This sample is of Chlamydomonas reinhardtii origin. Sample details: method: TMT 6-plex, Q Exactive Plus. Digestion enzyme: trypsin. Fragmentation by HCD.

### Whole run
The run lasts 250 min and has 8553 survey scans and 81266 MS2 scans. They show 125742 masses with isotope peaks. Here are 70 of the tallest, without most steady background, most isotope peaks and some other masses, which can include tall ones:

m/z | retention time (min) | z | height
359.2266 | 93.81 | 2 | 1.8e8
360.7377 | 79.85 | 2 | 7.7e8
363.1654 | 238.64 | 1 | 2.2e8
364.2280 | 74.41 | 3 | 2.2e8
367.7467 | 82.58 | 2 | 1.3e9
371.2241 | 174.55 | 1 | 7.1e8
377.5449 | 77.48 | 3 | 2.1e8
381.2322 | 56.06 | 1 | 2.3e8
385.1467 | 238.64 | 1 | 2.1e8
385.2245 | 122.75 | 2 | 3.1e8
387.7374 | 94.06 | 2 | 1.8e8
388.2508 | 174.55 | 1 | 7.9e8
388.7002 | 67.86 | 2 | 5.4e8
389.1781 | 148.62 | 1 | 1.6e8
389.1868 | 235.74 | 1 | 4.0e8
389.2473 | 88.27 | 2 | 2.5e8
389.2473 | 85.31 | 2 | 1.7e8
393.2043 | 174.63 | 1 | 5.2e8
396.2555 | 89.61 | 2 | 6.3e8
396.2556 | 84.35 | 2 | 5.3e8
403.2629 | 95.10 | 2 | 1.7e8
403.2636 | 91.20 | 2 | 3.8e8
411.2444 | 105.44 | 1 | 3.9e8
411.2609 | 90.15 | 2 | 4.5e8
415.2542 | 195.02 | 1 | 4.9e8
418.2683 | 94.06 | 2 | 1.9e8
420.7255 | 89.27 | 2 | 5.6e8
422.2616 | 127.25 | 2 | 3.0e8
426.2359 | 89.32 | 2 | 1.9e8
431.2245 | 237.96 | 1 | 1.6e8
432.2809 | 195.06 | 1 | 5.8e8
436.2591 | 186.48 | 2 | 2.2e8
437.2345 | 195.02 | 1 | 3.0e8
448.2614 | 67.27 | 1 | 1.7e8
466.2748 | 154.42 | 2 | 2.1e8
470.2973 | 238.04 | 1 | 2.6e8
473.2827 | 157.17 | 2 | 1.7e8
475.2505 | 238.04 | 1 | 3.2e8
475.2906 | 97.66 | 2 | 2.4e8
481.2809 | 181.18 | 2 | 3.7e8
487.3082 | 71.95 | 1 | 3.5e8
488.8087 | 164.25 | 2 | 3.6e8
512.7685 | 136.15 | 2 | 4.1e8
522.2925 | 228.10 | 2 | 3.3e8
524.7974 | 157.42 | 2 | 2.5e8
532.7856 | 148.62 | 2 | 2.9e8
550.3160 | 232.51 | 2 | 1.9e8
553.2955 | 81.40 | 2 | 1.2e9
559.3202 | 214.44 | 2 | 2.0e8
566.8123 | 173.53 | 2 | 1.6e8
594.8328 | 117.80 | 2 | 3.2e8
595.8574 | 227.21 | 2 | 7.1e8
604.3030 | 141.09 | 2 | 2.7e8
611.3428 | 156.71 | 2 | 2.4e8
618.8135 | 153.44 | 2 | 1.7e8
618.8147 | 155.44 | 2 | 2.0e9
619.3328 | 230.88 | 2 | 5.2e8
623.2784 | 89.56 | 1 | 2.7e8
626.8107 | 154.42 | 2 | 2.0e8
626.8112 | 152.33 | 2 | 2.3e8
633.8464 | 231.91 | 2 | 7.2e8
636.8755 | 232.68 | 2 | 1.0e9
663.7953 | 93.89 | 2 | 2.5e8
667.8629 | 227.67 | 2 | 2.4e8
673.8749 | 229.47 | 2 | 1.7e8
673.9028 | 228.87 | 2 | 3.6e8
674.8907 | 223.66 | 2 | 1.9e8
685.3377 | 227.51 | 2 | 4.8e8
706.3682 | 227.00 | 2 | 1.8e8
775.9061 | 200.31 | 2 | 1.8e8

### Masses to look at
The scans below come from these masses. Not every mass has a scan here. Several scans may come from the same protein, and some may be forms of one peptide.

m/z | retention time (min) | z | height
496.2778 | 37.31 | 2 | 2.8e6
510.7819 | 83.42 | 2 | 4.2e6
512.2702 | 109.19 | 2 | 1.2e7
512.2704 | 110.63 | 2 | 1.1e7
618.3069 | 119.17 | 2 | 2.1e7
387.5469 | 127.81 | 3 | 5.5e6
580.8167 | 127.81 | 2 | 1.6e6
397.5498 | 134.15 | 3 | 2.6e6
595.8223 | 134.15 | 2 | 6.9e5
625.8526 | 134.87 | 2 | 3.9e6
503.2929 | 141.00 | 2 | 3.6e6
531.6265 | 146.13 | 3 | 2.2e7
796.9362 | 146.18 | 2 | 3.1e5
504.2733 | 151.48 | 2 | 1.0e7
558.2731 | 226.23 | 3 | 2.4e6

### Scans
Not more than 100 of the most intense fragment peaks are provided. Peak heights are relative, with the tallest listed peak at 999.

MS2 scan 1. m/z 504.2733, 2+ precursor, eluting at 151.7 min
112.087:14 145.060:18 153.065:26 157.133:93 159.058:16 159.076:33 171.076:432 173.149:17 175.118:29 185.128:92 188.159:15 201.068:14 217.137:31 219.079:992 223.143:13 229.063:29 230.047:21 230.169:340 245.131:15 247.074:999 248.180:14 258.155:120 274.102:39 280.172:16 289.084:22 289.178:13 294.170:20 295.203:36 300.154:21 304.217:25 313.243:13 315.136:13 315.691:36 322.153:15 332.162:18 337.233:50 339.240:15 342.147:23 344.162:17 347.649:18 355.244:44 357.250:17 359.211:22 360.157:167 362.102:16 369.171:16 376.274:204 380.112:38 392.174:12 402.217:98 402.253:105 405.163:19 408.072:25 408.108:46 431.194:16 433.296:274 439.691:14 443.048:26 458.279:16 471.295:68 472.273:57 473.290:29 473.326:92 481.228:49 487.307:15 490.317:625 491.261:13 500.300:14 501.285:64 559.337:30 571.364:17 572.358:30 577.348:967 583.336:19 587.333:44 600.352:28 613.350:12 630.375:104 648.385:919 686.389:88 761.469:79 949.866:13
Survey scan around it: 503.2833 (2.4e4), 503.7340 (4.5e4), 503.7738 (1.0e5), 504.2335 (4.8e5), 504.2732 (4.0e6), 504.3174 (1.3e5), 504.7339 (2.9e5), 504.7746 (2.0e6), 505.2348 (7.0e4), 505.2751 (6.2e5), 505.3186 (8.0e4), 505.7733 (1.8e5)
What each peak is:
b2	247.074
a2	219.079
y4	577.348
y5	648.385
y3	490.317
cleaved tag	230.169
y2	433.296
y1	376.274
b3	360.157
y5-H2O	630.375
IA-CO internal	157.133
IA internal	185.128
y6	761.469
y5-H2O^2	315.691
AS internal	159.076
MI-CO internal	217.137
y4-H2O	559.337
y3-NH3	473.290
b2-H2O	229.063
b3-H2O	342.147
SG internal	145.060
a3	332.162
b4	431.194
y4-H2O^2	280.172
MI internal	245.131
y4^2	289.178
Candidate: DMIASGGK(+229.16) (confidence 99%)
Protein: adenylate kinase (CHLRE_01g029750v5, A0A2K3E6L7)

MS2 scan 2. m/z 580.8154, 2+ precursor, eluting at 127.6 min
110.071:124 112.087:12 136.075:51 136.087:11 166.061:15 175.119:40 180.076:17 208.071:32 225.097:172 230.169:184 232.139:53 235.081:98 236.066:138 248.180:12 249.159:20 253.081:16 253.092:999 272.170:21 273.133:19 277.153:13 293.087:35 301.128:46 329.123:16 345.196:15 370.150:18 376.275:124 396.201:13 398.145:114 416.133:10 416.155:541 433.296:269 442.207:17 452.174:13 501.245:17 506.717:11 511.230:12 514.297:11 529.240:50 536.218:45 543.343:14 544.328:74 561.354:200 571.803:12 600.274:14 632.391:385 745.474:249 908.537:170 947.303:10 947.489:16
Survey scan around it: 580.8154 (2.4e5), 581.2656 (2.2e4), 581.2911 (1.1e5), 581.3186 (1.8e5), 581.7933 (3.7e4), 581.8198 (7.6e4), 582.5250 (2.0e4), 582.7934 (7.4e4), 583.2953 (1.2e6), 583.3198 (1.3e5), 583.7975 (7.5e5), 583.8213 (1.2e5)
What each peak is:
b2	253.092
b3	416.155
y4	632.391
y2	433.296
y5	745.474
y3	561.354
cleaved tag	230.169
a2	225.097
y6	908.537
H immonium	110.071
y1	376.275
b3-H2O	398.145
b2-H2O	235.081
y3-NH3	544.328
Y immonium	136.075
b4	529.240
HY internal	301.128
YL-CO internal	249.159
HY-CO internal	273.133
a4	501.245
b5	600.274
y3-H2O	543.343
YL internal	277.153
b4-H2O	511.230
precursor-H2O^2	571.803
Candidate: DHYLAQGK(+229.16) (confidence 99%)
Protein: adenylate kinase (CHLRE_01g029750v5, A0A2K3E6L7)

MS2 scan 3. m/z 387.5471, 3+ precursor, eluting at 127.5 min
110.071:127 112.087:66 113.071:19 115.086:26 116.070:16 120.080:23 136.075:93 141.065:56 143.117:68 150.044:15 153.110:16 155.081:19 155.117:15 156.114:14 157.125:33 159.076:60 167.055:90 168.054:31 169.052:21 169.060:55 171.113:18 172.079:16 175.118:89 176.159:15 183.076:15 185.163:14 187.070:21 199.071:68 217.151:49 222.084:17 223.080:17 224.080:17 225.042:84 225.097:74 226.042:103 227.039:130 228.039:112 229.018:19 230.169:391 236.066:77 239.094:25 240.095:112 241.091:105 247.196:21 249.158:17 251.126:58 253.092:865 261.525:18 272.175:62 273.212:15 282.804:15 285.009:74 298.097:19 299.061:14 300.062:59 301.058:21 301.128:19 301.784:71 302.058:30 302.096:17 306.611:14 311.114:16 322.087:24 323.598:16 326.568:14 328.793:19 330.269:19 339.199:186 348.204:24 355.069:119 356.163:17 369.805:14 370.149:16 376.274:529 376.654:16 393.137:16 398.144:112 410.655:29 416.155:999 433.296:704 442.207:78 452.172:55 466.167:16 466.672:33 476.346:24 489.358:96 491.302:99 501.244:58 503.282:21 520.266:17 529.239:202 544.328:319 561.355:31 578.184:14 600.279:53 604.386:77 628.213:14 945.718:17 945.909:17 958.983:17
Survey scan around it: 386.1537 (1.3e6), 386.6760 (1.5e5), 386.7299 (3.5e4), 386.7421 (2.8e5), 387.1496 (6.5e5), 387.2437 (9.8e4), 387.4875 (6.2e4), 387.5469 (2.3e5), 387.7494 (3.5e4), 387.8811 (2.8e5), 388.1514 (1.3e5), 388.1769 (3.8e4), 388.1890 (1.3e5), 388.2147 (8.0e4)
Same neutral mass as scan 2, in a different charge state and at about the same time. The peaks in common include scan 2's b2, b3, b4, b5, y1, y2 and y3.
What each peak is:
b3	416.155
b2	253.092
y2	433.296
y1	376.274
cleaved tag	230.169
y3-NH3	544.328
b4	529.239
H immonium	110.071
b3-H2O	398.144
Y immonium	136.075
a2	225.097
a4	501.244
b5	600.279
y2^2	217.151
y3	561.355
HY internal	301.128
Candidate: DHYLAQGK(+229.16) (confidence 99%)
Protein: adenylate kinase (CHLRE_01g029750v5, A0A2K3E6L7)

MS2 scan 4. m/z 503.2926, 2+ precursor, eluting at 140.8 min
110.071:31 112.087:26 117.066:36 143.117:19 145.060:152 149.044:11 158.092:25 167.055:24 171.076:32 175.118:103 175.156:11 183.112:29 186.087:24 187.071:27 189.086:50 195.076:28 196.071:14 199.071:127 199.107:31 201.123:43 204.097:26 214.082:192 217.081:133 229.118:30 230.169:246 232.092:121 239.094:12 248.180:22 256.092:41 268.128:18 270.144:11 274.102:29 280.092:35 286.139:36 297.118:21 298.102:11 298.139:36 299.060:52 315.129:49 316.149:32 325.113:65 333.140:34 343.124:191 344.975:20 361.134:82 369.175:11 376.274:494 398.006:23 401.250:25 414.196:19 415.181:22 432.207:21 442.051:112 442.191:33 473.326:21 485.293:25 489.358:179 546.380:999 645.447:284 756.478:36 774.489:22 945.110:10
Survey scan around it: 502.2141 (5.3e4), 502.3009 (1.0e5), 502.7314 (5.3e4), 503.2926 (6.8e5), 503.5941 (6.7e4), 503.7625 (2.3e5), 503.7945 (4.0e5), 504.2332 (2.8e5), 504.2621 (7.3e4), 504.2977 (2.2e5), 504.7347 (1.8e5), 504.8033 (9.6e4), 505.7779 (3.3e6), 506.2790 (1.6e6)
What each peak is:
y3	546.380
y1	376.274
y4	645.447
cleaved tag	230.169
b3-H2O	214.082
b4-H2O	343.124
y2	489.358
b2	145.060
SE internal	217.081
SE-H2O internal	199.071
b3	232.092
b4	361.134
SE-CO internal	189.086
EV-CO internal	201.123
GSE-H2O internal	256.092
a2	117.066
y5-H2O	756.478
SEV-H2O internal	298.139
EVG internal	286.139
a4	333.140
b5-H2O	442.191
SEV internal	316.149
EV internal	229.118
GSE internal	274.102
a3	204.097
y5	774.489
EVG-H2O internal	268.128
Candidate: SGSEVGLK(+229.16) (confidence 99%)
Protein: adenylate kinase (CHLRE_01g029750v5, A0A2K3E6L7)

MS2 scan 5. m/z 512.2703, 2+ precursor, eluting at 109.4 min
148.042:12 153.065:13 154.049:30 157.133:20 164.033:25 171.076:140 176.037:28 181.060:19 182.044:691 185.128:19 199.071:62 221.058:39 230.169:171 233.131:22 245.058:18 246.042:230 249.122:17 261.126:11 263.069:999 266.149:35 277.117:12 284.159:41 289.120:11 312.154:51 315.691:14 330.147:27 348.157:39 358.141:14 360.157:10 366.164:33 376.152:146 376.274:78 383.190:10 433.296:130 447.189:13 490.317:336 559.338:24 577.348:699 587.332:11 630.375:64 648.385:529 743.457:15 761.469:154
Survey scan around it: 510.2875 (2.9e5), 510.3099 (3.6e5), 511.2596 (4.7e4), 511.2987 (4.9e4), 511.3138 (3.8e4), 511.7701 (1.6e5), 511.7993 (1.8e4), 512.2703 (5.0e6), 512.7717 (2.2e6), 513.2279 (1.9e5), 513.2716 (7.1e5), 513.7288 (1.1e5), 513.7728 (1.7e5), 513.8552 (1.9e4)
Compared with scan 1, the neutral mass is about 15.99 Da heavier. The peaks in common include scan 1's y1, y2, y3, y4, y5 and y6. Moved by the same mass: that scan's b2 to 263.069, b3 to 376.152, b4 to 447.189.
What each peak is:
b2	263.069
y4	577.348
y5	648.385
y3	490.317
cleaved tag	230.169
y6	761.469
b3	376.152
y2	433.296
y1	376.274
y5-H2O	630.375
b2-CH4SO	199.071
b3-CH4SO	312.154
a3	348.157
y4-H2O	559.338
M(+15.99)I-CO internal	233.131
IA-CO internal	157.133
IA internal	185.128
b2-H2O	245.058
y6-H2O	743.457
y5-H2O^2	315.691
b3-H2O	358.141
b4	447.189
M(+15.99)I internal	261.126
b4-CH4SO	383.190
Candidate: DM(+15.99)IASGGK(+229.16) (confidence 99%)
Protein: adenylate kinase (CHLRE_01g029750v5, A0A2K3E6L7)

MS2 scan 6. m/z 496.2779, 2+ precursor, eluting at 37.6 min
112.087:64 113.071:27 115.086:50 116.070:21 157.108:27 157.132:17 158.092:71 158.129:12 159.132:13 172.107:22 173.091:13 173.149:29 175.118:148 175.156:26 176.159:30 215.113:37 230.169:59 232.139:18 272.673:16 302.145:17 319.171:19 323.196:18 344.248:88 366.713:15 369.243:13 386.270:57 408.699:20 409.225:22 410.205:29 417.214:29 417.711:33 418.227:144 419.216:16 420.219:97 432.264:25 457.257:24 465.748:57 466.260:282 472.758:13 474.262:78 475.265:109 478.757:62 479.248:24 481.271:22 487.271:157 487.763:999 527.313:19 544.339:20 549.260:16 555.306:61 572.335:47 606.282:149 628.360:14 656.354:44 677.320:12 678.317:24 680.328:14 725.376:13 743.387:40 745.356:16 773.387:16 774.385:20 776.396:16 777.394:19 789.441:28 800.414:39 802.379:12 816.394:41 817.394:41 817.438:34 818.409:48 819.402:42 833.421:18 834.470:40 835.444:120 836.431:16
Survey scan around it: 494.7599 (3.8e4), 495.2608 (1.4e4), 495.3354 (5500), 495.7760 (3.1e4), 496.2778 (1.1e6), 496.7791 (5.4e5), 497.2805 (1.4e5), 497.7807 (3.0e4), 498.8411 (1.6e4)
What each peak is:
precursor-NH3^2	487.763
precursor-H2O^2	487.271
y6	606.282
y1	175.118
y4	420.219
y1-NH3	158.092
R-NH3 immonium	112.087
b3-NH3	555.306
cleaved tag	230.169
b1	386.270
b3	572.335
b4-NH3	656.354
b5-NH3	743.387
b6-NH3	800.414
y2-NH3	215.113
b6	817.438
a6	789.441
y1-H2O	157.108
b6^2	409.225
a3	544.339
y3	319.171
y2	232.139
y3-NH3	302.145
y5	549.260
Candidate: (+229.16)-RGETSGR (confidence 99%)
Protein: adenylate kinase (CHLRE_01g029750v5, A0A2K3E6L7)

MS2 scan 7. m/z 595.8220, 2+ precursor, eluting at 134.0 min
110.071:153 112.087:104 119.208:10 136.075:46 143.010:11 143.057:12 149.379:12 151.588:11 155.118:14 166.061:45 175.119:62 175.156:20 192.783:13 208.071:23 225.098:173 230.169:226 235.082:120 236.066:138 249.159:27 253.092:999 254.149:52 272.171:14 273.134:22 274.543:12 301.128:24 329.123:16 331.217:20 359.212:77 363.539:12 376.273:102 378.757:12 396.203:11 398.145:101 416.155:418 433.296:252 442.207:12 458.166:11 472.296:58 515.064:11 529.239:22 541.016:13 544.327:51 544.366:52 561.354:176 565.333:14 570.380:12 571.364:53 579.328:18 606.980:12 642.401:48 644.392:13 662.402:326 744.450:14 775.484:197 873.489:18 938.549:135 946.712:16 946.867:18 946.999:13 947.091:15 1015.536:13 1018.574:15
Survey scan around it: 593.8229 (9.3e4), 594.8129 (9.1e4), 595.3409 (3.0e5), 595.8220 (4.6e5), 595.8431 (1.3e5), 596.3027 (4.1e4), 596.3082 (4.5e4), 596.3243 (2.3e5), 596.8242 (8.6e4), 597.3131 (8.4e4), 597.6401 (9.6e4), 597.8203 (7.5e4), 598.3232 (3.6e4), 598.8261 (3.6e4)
What each peak is:
b2	253.092
b3	416.155
y4	662.402
y2	433.296
cleaved tag	230.169
y5	775.484
y3	561.354
a2	225.098
H immonium	110.071
y6	938.549
b2-H2O	235.082
y1	376.273
b3-H2O	398.145
y3-NH3	544.327
Y immonium	136.075
HY internal	301.128
b4	529.239
HY-CO internal	273.134
y4-H2O	644.392
Candidate: DHYLTQGK(+229.16) (confidence 99%)
Protein: adenylate kinase (CHLRE_01g029750v5, A0A2K3E6L7)

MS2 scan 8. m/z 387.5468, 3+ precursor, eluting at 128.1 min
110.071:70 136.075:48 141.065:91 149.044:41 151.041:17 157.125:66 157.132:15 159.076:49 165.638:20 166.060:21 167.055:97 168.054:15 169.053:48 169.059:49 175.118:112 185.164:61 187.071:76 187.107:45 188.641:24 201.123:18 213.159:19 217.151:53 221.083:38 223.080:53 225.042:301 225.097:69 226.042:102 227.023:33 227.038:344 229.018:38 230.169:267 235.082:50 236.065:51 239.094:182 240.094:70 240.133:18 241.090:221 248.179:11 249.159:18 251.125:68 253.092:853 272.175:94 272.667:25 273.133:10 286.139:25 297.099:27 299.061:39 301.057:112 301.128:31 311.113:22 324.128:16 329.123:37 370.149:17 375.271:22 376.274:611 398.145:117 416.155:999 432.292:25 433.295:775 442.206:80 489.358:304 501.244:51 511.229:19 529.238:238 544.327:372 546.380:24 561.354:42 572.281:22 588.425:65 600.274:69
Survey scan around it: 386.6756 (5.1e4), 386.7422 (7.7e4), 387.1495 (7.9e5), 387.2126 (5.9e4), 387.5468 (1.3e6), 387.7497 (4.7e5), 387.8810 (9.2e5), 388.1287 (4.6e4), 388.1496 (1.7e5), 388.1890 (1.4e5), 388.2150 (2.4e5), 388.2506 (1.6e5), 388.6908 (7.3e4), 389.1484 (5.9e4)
The same precursor as scan 3. Recurring here: that scan's b2, b3, b4, b5, y1, y2, y2^2 and y3.
What each peak is:
b3	416.155
b2	253.092
y2	433.295
y1	376.274
y3-NH3	544.327
cleaved tag	230.169
b4	529.238
b3-H2O	398.145
H immonium	110.071
b5	600.274
a2	225.097
y2^2	217.151
a4	501.244
b2-H2O	235.082
Y immonium	136.075
y3	561.354
HY internal	301.128
y3-NH3^2	272.667
y1^2	188.641
a5	572.281
b4-H2O	511.229
HY-CO internal	273.133
Candidate: DHYLAQGK(+229.16) (confidence 99%)
Protein: adenylate kinase (CHLRE_01g029750v5, A0A2K3E6L7)

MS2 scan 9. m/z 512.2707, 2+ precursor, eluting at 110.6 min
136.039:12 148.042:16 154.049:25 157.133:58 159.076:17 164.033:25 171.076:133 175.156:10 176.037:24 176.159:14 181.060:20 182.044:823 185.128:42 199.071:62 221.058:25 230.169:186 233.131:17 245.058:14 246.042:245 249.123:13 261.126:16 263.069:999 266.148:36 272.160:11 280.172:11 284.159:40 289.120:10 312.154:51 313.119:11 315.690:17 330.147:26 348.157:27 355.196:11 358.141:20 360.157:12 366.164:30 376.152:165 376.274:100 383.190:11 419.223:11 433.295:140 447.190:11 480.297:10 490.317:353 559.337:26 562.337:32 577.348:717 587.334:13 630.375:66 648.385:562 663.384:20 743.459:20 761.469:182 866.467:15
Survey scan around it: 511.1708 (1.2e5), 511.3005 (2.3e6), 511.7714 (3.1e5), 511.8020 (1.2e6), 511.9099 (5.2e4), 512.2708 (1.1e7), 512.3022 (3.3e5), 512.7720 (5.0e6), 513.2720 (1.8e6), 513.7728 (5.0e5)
The same precursor as scan 5. Recurring here: that scan's b3, b4, y1, y2, y3, y4, y5 and y6.
What each peak is:
b2	263.069
y4	577.348
y5	648.385
y3	490.317
cleaved tag	230.169
y6	761.469
b3	376.152
y2	433.295
y1	376.274
y5-H2O	630.375
b2-CH4SO	199.071
IA-CO internal	157.133
b3-CH4SO	312.154
IA internal	185.128
a3	348.157
y4-H2O	559.337
b3-H2O	358.141
y6-H2O	743.459
M(+15.99)I-CO internal	233.131
AS internal	159.076
y5-H2O^2	315.690
M(+15.99)I internal	261.126
b2-H2O	245.058
b4	447.190
b4-CH4SO	383.190
y4-H2O^2	280.172
IAS internal	272.160
Candidate: DM(+15.99)IASGGK(+229.16) (confidence 99%)
Protein: adenylate kinase (CHLRE_01g029750v5, A0A2K3E6L7)

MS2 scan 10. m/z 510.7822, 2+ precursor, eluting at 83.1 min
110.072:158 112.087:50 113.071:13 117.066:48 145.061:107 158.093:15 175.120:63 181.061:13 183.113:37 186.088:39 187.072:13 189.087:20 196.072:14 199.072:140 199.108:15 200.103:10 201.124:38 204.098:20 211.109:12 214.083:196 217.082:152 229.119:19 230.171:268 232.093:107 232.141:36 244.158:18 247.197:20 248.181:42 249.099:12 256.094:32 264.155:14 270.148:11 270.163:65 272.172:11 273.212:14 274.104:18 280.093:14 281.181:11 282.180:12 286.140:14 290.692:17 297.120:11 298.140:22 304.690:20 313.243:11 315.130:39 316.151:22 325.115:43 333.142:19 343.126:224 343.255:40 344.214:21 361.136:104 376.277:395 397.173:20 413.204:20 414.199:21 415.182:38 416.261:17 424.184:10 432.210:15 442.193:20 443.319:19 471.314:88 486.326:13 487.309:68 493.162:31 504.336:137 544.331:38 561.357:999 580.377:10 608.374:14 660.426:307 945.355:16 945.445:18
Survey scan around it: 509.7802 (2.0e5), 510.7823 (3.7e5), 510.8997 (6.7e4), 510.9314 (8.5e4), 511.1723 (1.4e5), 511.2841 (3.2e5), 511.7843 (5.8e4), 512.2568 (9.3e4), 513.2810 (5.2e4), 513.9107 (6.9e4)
What each peak is:
y3	561.357
y1	376.277
y4	660.426
cleaved tag	230.171
b4-H2O	343.126
b3-H2O	214.083
SE internal	217.082
SE-H2O internal	199.072
y2	504.336
b3	232.093
b2	145.061
b4	361.136
y2-NH3	487.309
a2	117.066
GQ internal	186.088
EV-CO internal	201.124
y3-NH3	544.331
GSE-H2O internal	256.094
SEV internal	316.151
SEV-H2O internal	298.140
EVGQ internal	414.199
b5-H2O	442.193
a3	204.098
SE-CO internal	189.087
EV internal	229.119
a4	333.142
GSE internal	274.104
GQ-CO internal	158.093
EVG internal	286.140
y2-H2O	486.326
EV-H2O internal	211.109
Candidate: SGSEVGQK(+229.16) (confidence 99%)
Protein: adenylate kinase (CHLRE_01g029750v5, A0A2K3E6L7)

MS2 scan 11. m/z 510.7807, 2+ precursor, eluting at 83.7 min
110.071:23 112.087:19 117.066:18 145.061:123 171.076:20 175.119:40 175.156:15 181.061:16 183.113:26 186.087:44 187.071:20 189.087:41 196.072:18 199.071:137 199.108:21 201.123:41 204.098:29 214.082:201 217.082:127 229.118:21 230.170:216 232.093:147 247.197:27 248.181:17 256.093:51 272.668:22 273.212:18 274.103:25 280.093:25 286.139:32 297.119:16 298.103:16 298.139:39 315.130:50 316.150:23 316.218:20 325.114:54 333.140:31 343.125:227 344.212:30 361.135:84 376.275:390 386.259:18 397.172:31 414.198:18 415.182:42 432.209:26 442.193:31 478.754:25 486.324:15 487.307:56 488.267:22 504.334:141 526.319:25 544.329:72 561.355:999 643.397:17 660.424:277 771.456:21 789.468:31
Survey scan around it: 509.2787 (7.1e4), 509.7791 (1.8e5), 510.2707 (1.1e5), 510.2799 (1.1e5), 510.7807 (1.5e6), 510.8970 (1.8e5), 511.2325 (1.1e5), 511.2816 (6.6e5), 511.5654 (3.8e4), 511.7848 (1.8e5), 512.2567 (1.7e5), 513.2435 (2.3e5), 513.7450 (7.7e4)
The same precursor as scan 10. Shared peaks include that scan's b2, b3, b4, y1, y2, y3 and y4.
What each peak is:
y3	561.355
y1	376.275
y4	660.424
b4-H2O	343.125
cleaved tag	230.170
b3-H2O	214.082
b3	232.093
y2	504.334
SE-H2O internal	199.071
SE internal	217.082
b2	145.061
b4	361.135
y3-NH3	544.329
y2-NH3	487.307
GSE-H2O internal	256.093
GQ internal	186.087
EV-CO internal	201.123
SE-CO internal	189.087
SEV-H2O internal	298.139
EVG internal	286.139
a4	333.140
b5-H2O	442.193
y5	789.468
a3	204.098
GSE internal	274.103
SEV internal	316.150
EV internal	229.118
y5-H2O	771.456
a2	117.066
EVGQ internal	414.198
y4-NH3	643.397
y2-H2O	486.324
Candidate: SGSEVGQK(+229.16) (confidence 99%)
Protein: adenylate kinase (CHLRE_01g029750v5, A0A2K3E6L7)

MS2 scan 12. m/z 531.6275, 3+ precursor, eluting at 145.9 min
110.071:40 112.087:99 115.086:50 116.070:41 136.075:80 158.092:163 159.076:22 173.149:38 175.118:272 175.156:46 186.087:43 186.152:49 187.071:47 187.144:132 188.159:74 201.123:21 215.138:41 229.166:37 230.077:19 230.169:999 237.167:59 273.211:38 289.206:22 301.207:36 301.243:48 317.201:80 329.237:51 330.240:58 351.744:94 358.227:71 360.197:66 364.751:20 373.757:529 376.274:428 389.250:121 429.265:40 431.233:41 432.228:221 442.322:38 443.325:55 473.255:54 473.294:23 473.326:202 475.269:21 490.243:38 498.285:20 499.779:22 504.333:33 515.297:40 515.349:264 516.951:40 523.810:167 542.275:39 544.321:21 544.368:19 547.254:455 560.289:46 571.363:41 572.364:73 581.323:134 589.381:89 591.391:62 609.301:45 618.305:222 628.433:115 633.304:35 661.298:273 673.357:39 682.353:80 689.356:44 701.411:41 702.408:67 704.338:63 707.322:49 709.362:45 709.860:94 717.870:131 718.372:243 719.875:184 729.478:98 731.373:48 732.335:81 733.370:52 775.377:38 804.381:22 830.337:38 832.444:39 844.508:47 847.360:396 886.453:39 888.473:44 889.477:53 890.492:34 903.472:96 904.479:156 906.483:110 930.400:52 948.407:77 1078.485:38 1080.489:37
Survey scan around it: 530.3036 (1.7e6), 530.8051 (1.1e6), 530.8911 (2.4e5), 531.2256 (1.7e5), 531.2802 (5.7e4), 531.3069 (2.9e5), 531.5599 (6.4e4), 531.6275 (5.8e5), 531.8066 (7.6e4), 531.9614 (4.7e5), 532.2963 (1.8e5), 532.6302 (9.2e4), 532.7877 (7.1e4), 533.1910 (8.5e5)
What each peak is:
cleaved tag	230.169
y4^2	373.757
b3	547.254
y1	376.274
b6	847.360
b4	661.298
y2-NH3	515.349
b2	432.228
y7^2	523.810
y8^2	581.323
y3-NH3	628.433
R-NH3 immonium	112.087
y4-NH3	729.478
b5	732.335
b1	317.201
b7	948.407
a5	704.338
b7-H2O	930.400
y5-NH3	844.508
b9^2	609.301
y7-NH3^2	515.297
b6-NH3	830.337
a4	633.304
a1	289.206
y4-H2O^2	364.751
Candidate: (+229.16)-SDDNADTIRK(+229.16) (confidence 99%)
Protein: adenylate kinase (CHLRE_01g029750v5, A0A2K3E6L7)

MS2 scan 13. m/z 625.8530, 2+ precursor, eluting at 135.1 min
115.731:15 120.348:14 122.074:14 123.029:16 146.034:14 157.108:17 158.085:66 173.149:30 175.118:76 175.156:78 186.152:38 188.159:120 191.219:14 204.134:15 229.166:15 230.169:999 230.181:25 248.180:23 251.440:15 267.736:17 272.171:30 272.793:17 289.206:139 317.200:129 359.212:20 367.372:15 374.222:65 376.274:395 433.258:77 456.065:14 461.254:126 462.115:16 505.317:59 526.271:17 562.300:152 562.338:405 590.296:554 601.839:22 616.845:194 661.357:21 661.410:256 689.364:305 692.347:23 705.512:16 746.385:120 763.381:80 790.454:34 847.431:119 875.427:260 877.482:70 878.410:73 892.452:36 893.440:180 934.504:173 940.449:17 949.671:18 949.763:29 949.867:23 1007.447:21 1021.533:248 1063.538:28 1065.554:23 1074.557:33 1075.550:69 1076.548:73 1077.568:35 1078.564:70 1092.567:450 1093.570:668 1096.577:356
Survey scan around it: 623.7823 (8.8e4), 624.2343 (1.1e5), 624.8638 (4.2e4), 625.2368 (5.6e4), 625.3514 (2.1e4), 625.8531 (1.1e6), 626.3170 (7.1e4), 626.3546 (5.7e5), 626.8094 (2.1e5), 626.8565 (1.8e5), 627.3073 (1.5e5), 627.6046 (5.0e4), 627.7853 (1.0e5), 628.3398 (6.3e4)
What each peak is:
cleaved tag	230.169
b4	590.296
y3	562.338
y1	376.274
b5	689.364
b7	875.427
y4	661.410
precursor-H2O^2	616.845
y7	934.504
a4	562.300
a1	289.206
b1	317.200
b3	461.254
b6	746.385
a7	847.431
a3	433.258
y6	877.482
b2	374.222
y2	505.317
y5	790.454
Candidate: (+229.16)-SGSEVGQ(+0.98)K(+229.16) (confidence 99%)
Protein: adenylate kinase (CHLRE_01g029750v5, A0A2K3E6L7)

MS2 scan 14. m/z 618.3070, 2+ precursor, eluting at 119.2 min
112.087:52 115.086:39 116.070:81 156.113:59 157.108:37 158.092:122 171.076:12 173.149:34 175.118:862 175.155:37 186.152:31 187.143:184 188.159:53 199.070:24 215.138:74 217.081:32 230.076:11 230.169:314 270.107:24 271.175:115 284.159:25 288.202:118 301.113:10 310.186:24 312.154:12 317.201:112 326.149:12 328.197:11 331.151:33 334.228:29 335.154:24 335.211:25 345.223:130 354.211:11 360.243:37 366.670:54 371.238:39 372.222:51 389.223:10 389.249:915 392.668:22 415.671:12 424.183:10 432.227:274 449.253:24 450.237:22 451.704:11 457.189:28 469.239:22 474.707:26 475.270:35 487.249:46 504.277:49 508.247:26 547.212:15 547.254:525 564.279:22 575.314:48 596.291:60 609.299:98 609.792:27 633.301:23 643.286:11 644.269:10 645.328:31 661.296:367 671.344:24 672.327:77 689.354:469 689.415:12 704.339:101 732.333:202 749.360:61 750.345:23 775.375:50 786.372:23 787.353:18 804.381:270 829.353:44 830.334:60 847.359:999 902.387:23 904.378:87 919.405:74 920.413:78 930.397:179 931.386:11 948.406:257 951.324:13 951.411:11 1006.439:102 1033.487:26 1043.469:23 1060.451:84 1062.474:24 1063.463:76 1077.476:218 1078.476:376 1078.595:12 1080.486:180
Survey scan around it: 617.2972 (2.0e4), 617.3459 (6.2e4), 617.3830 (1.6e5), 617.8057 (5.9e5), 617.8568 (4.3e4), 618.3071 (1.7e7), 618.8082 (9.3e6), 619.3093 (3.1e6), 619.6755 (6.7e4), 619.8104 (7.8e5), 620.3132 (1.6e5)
Relative to scan 12, the neutral mass is about 357.26 Da lighter. The peaks in common include scan 12's b1, b2, b3, b4, b5, b6 and b7.
What each peak is:
b6	847.359
y3	389.249
y1	175.118
b3	547.254
y6	689.354
b4	661.296
cleaved tag	230.169
b2	432.227
y7	804.381
b7	948.406
b5	732.333
TI-CO internal	187.143
b7-H2O	930.397
y1-NH3	158.092
y2	288.202
y2-NH3	271.175
b1	317.201
a5	704.339
precursor-H2O^2	609.299
a7	920.413
y6-NH3	672.327
y8	919.405
TI internal	215.138
b6-NH3	830.334
R-NH3 immonium	112.087
y3-NH3	372.222
y4	504.277
y5	575.314
y4-NH3	487.249
b6-H2O	829.353
y3-H2O	371.238
y1-H2O	157.108
DT internal	217.081
precursor-NH3^2	609.792
DT-H2O internal	199.070
y6-H2O	671.344
a4	633.301
y7-H2O	786.372
y8-NH3	902.387
y7-NH3	787.353
b4-H2O	643.286
b7-NH3	931.386
DN internal	230.076
b4-NH3	644.269
DNA internal	301.113
Candidate: (+229.16)-SDDNADTIR (confidence 99%)
Protein: adenylate kinase (CHLRE_01g029750v5, A0A2K3E6L7)

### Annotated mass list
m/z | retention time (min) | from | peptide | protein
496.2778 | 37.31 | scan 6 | (+229.16)-RGETSGR | adenylate kinase (A0A2K3E6L7)
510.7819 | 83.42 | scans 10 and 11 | SGSEVGQK(+229.16) | adenylate kinase (A0A2K3E6L7)
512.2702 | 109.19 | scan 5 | DM(+15.99)IASGGK(+229.16) | adenylate kinase (A0A2K3E6L7)
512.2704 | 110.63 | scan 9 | DM(+15.99)IASGGK(+229.16) | adenylate kinase (A0A2K3E6L7)
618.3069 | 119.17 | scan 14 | (+229.16)-SDDNADTIR | adenylate kinase (A0A2K3E6L7)
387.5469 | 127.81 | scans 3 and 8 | DHYLAQGK(+229.16) | adenylate kinase (A0A2K3E6L7)
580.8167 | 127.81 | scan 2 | DHYLAQGK(+229.16) | adenylate kinase (A0A2K3E6L7)
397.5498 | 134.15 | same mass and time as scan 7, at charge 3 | DHYLTQGK(+229.16) | adenylate kinase (A0A2K3E6L7)
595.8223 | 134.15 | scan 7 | DHYLTQGK(+229.16) | adenylate kinase (A0A2K3E6L7)
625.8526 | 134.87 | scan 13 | (+229.16)-SGSEVGQ(+0.98)K(+229.16) | adenylate kinase (A0A2K3E6L7)
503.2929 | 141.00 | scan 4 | SGSEVGLK(+229.16) | adenylate kinase (A0A2K3E6L7)
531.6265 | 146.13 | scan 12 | (+229.16)-SDDNADTIRK(+229.16) | adenylate kinase (A0A2K3E6L7)
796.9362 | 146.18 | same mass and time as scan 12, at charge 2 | (+229.16)-SDDNADTIRK(+229.16) | adenylate kinase (A0A2K3E6L7)
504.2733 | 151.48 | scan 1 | DMIASGGK(+229.16) | adenylate kinase (A0A2K3E6L7)
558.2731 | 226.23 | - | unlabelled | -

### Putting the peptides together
- Scans 1, 2, 3, 4, 5, 6, 7, 8, 9, 10, 11, 12, 13 and 14: 8 peptides of adenylate kinase (CHLRE_01g029750v5, A0A2K3E6L7). These scans cover residues 102-109, 132-139, 183-199, 213-220, 321-328 and 1091-1098 of its 1747 residues.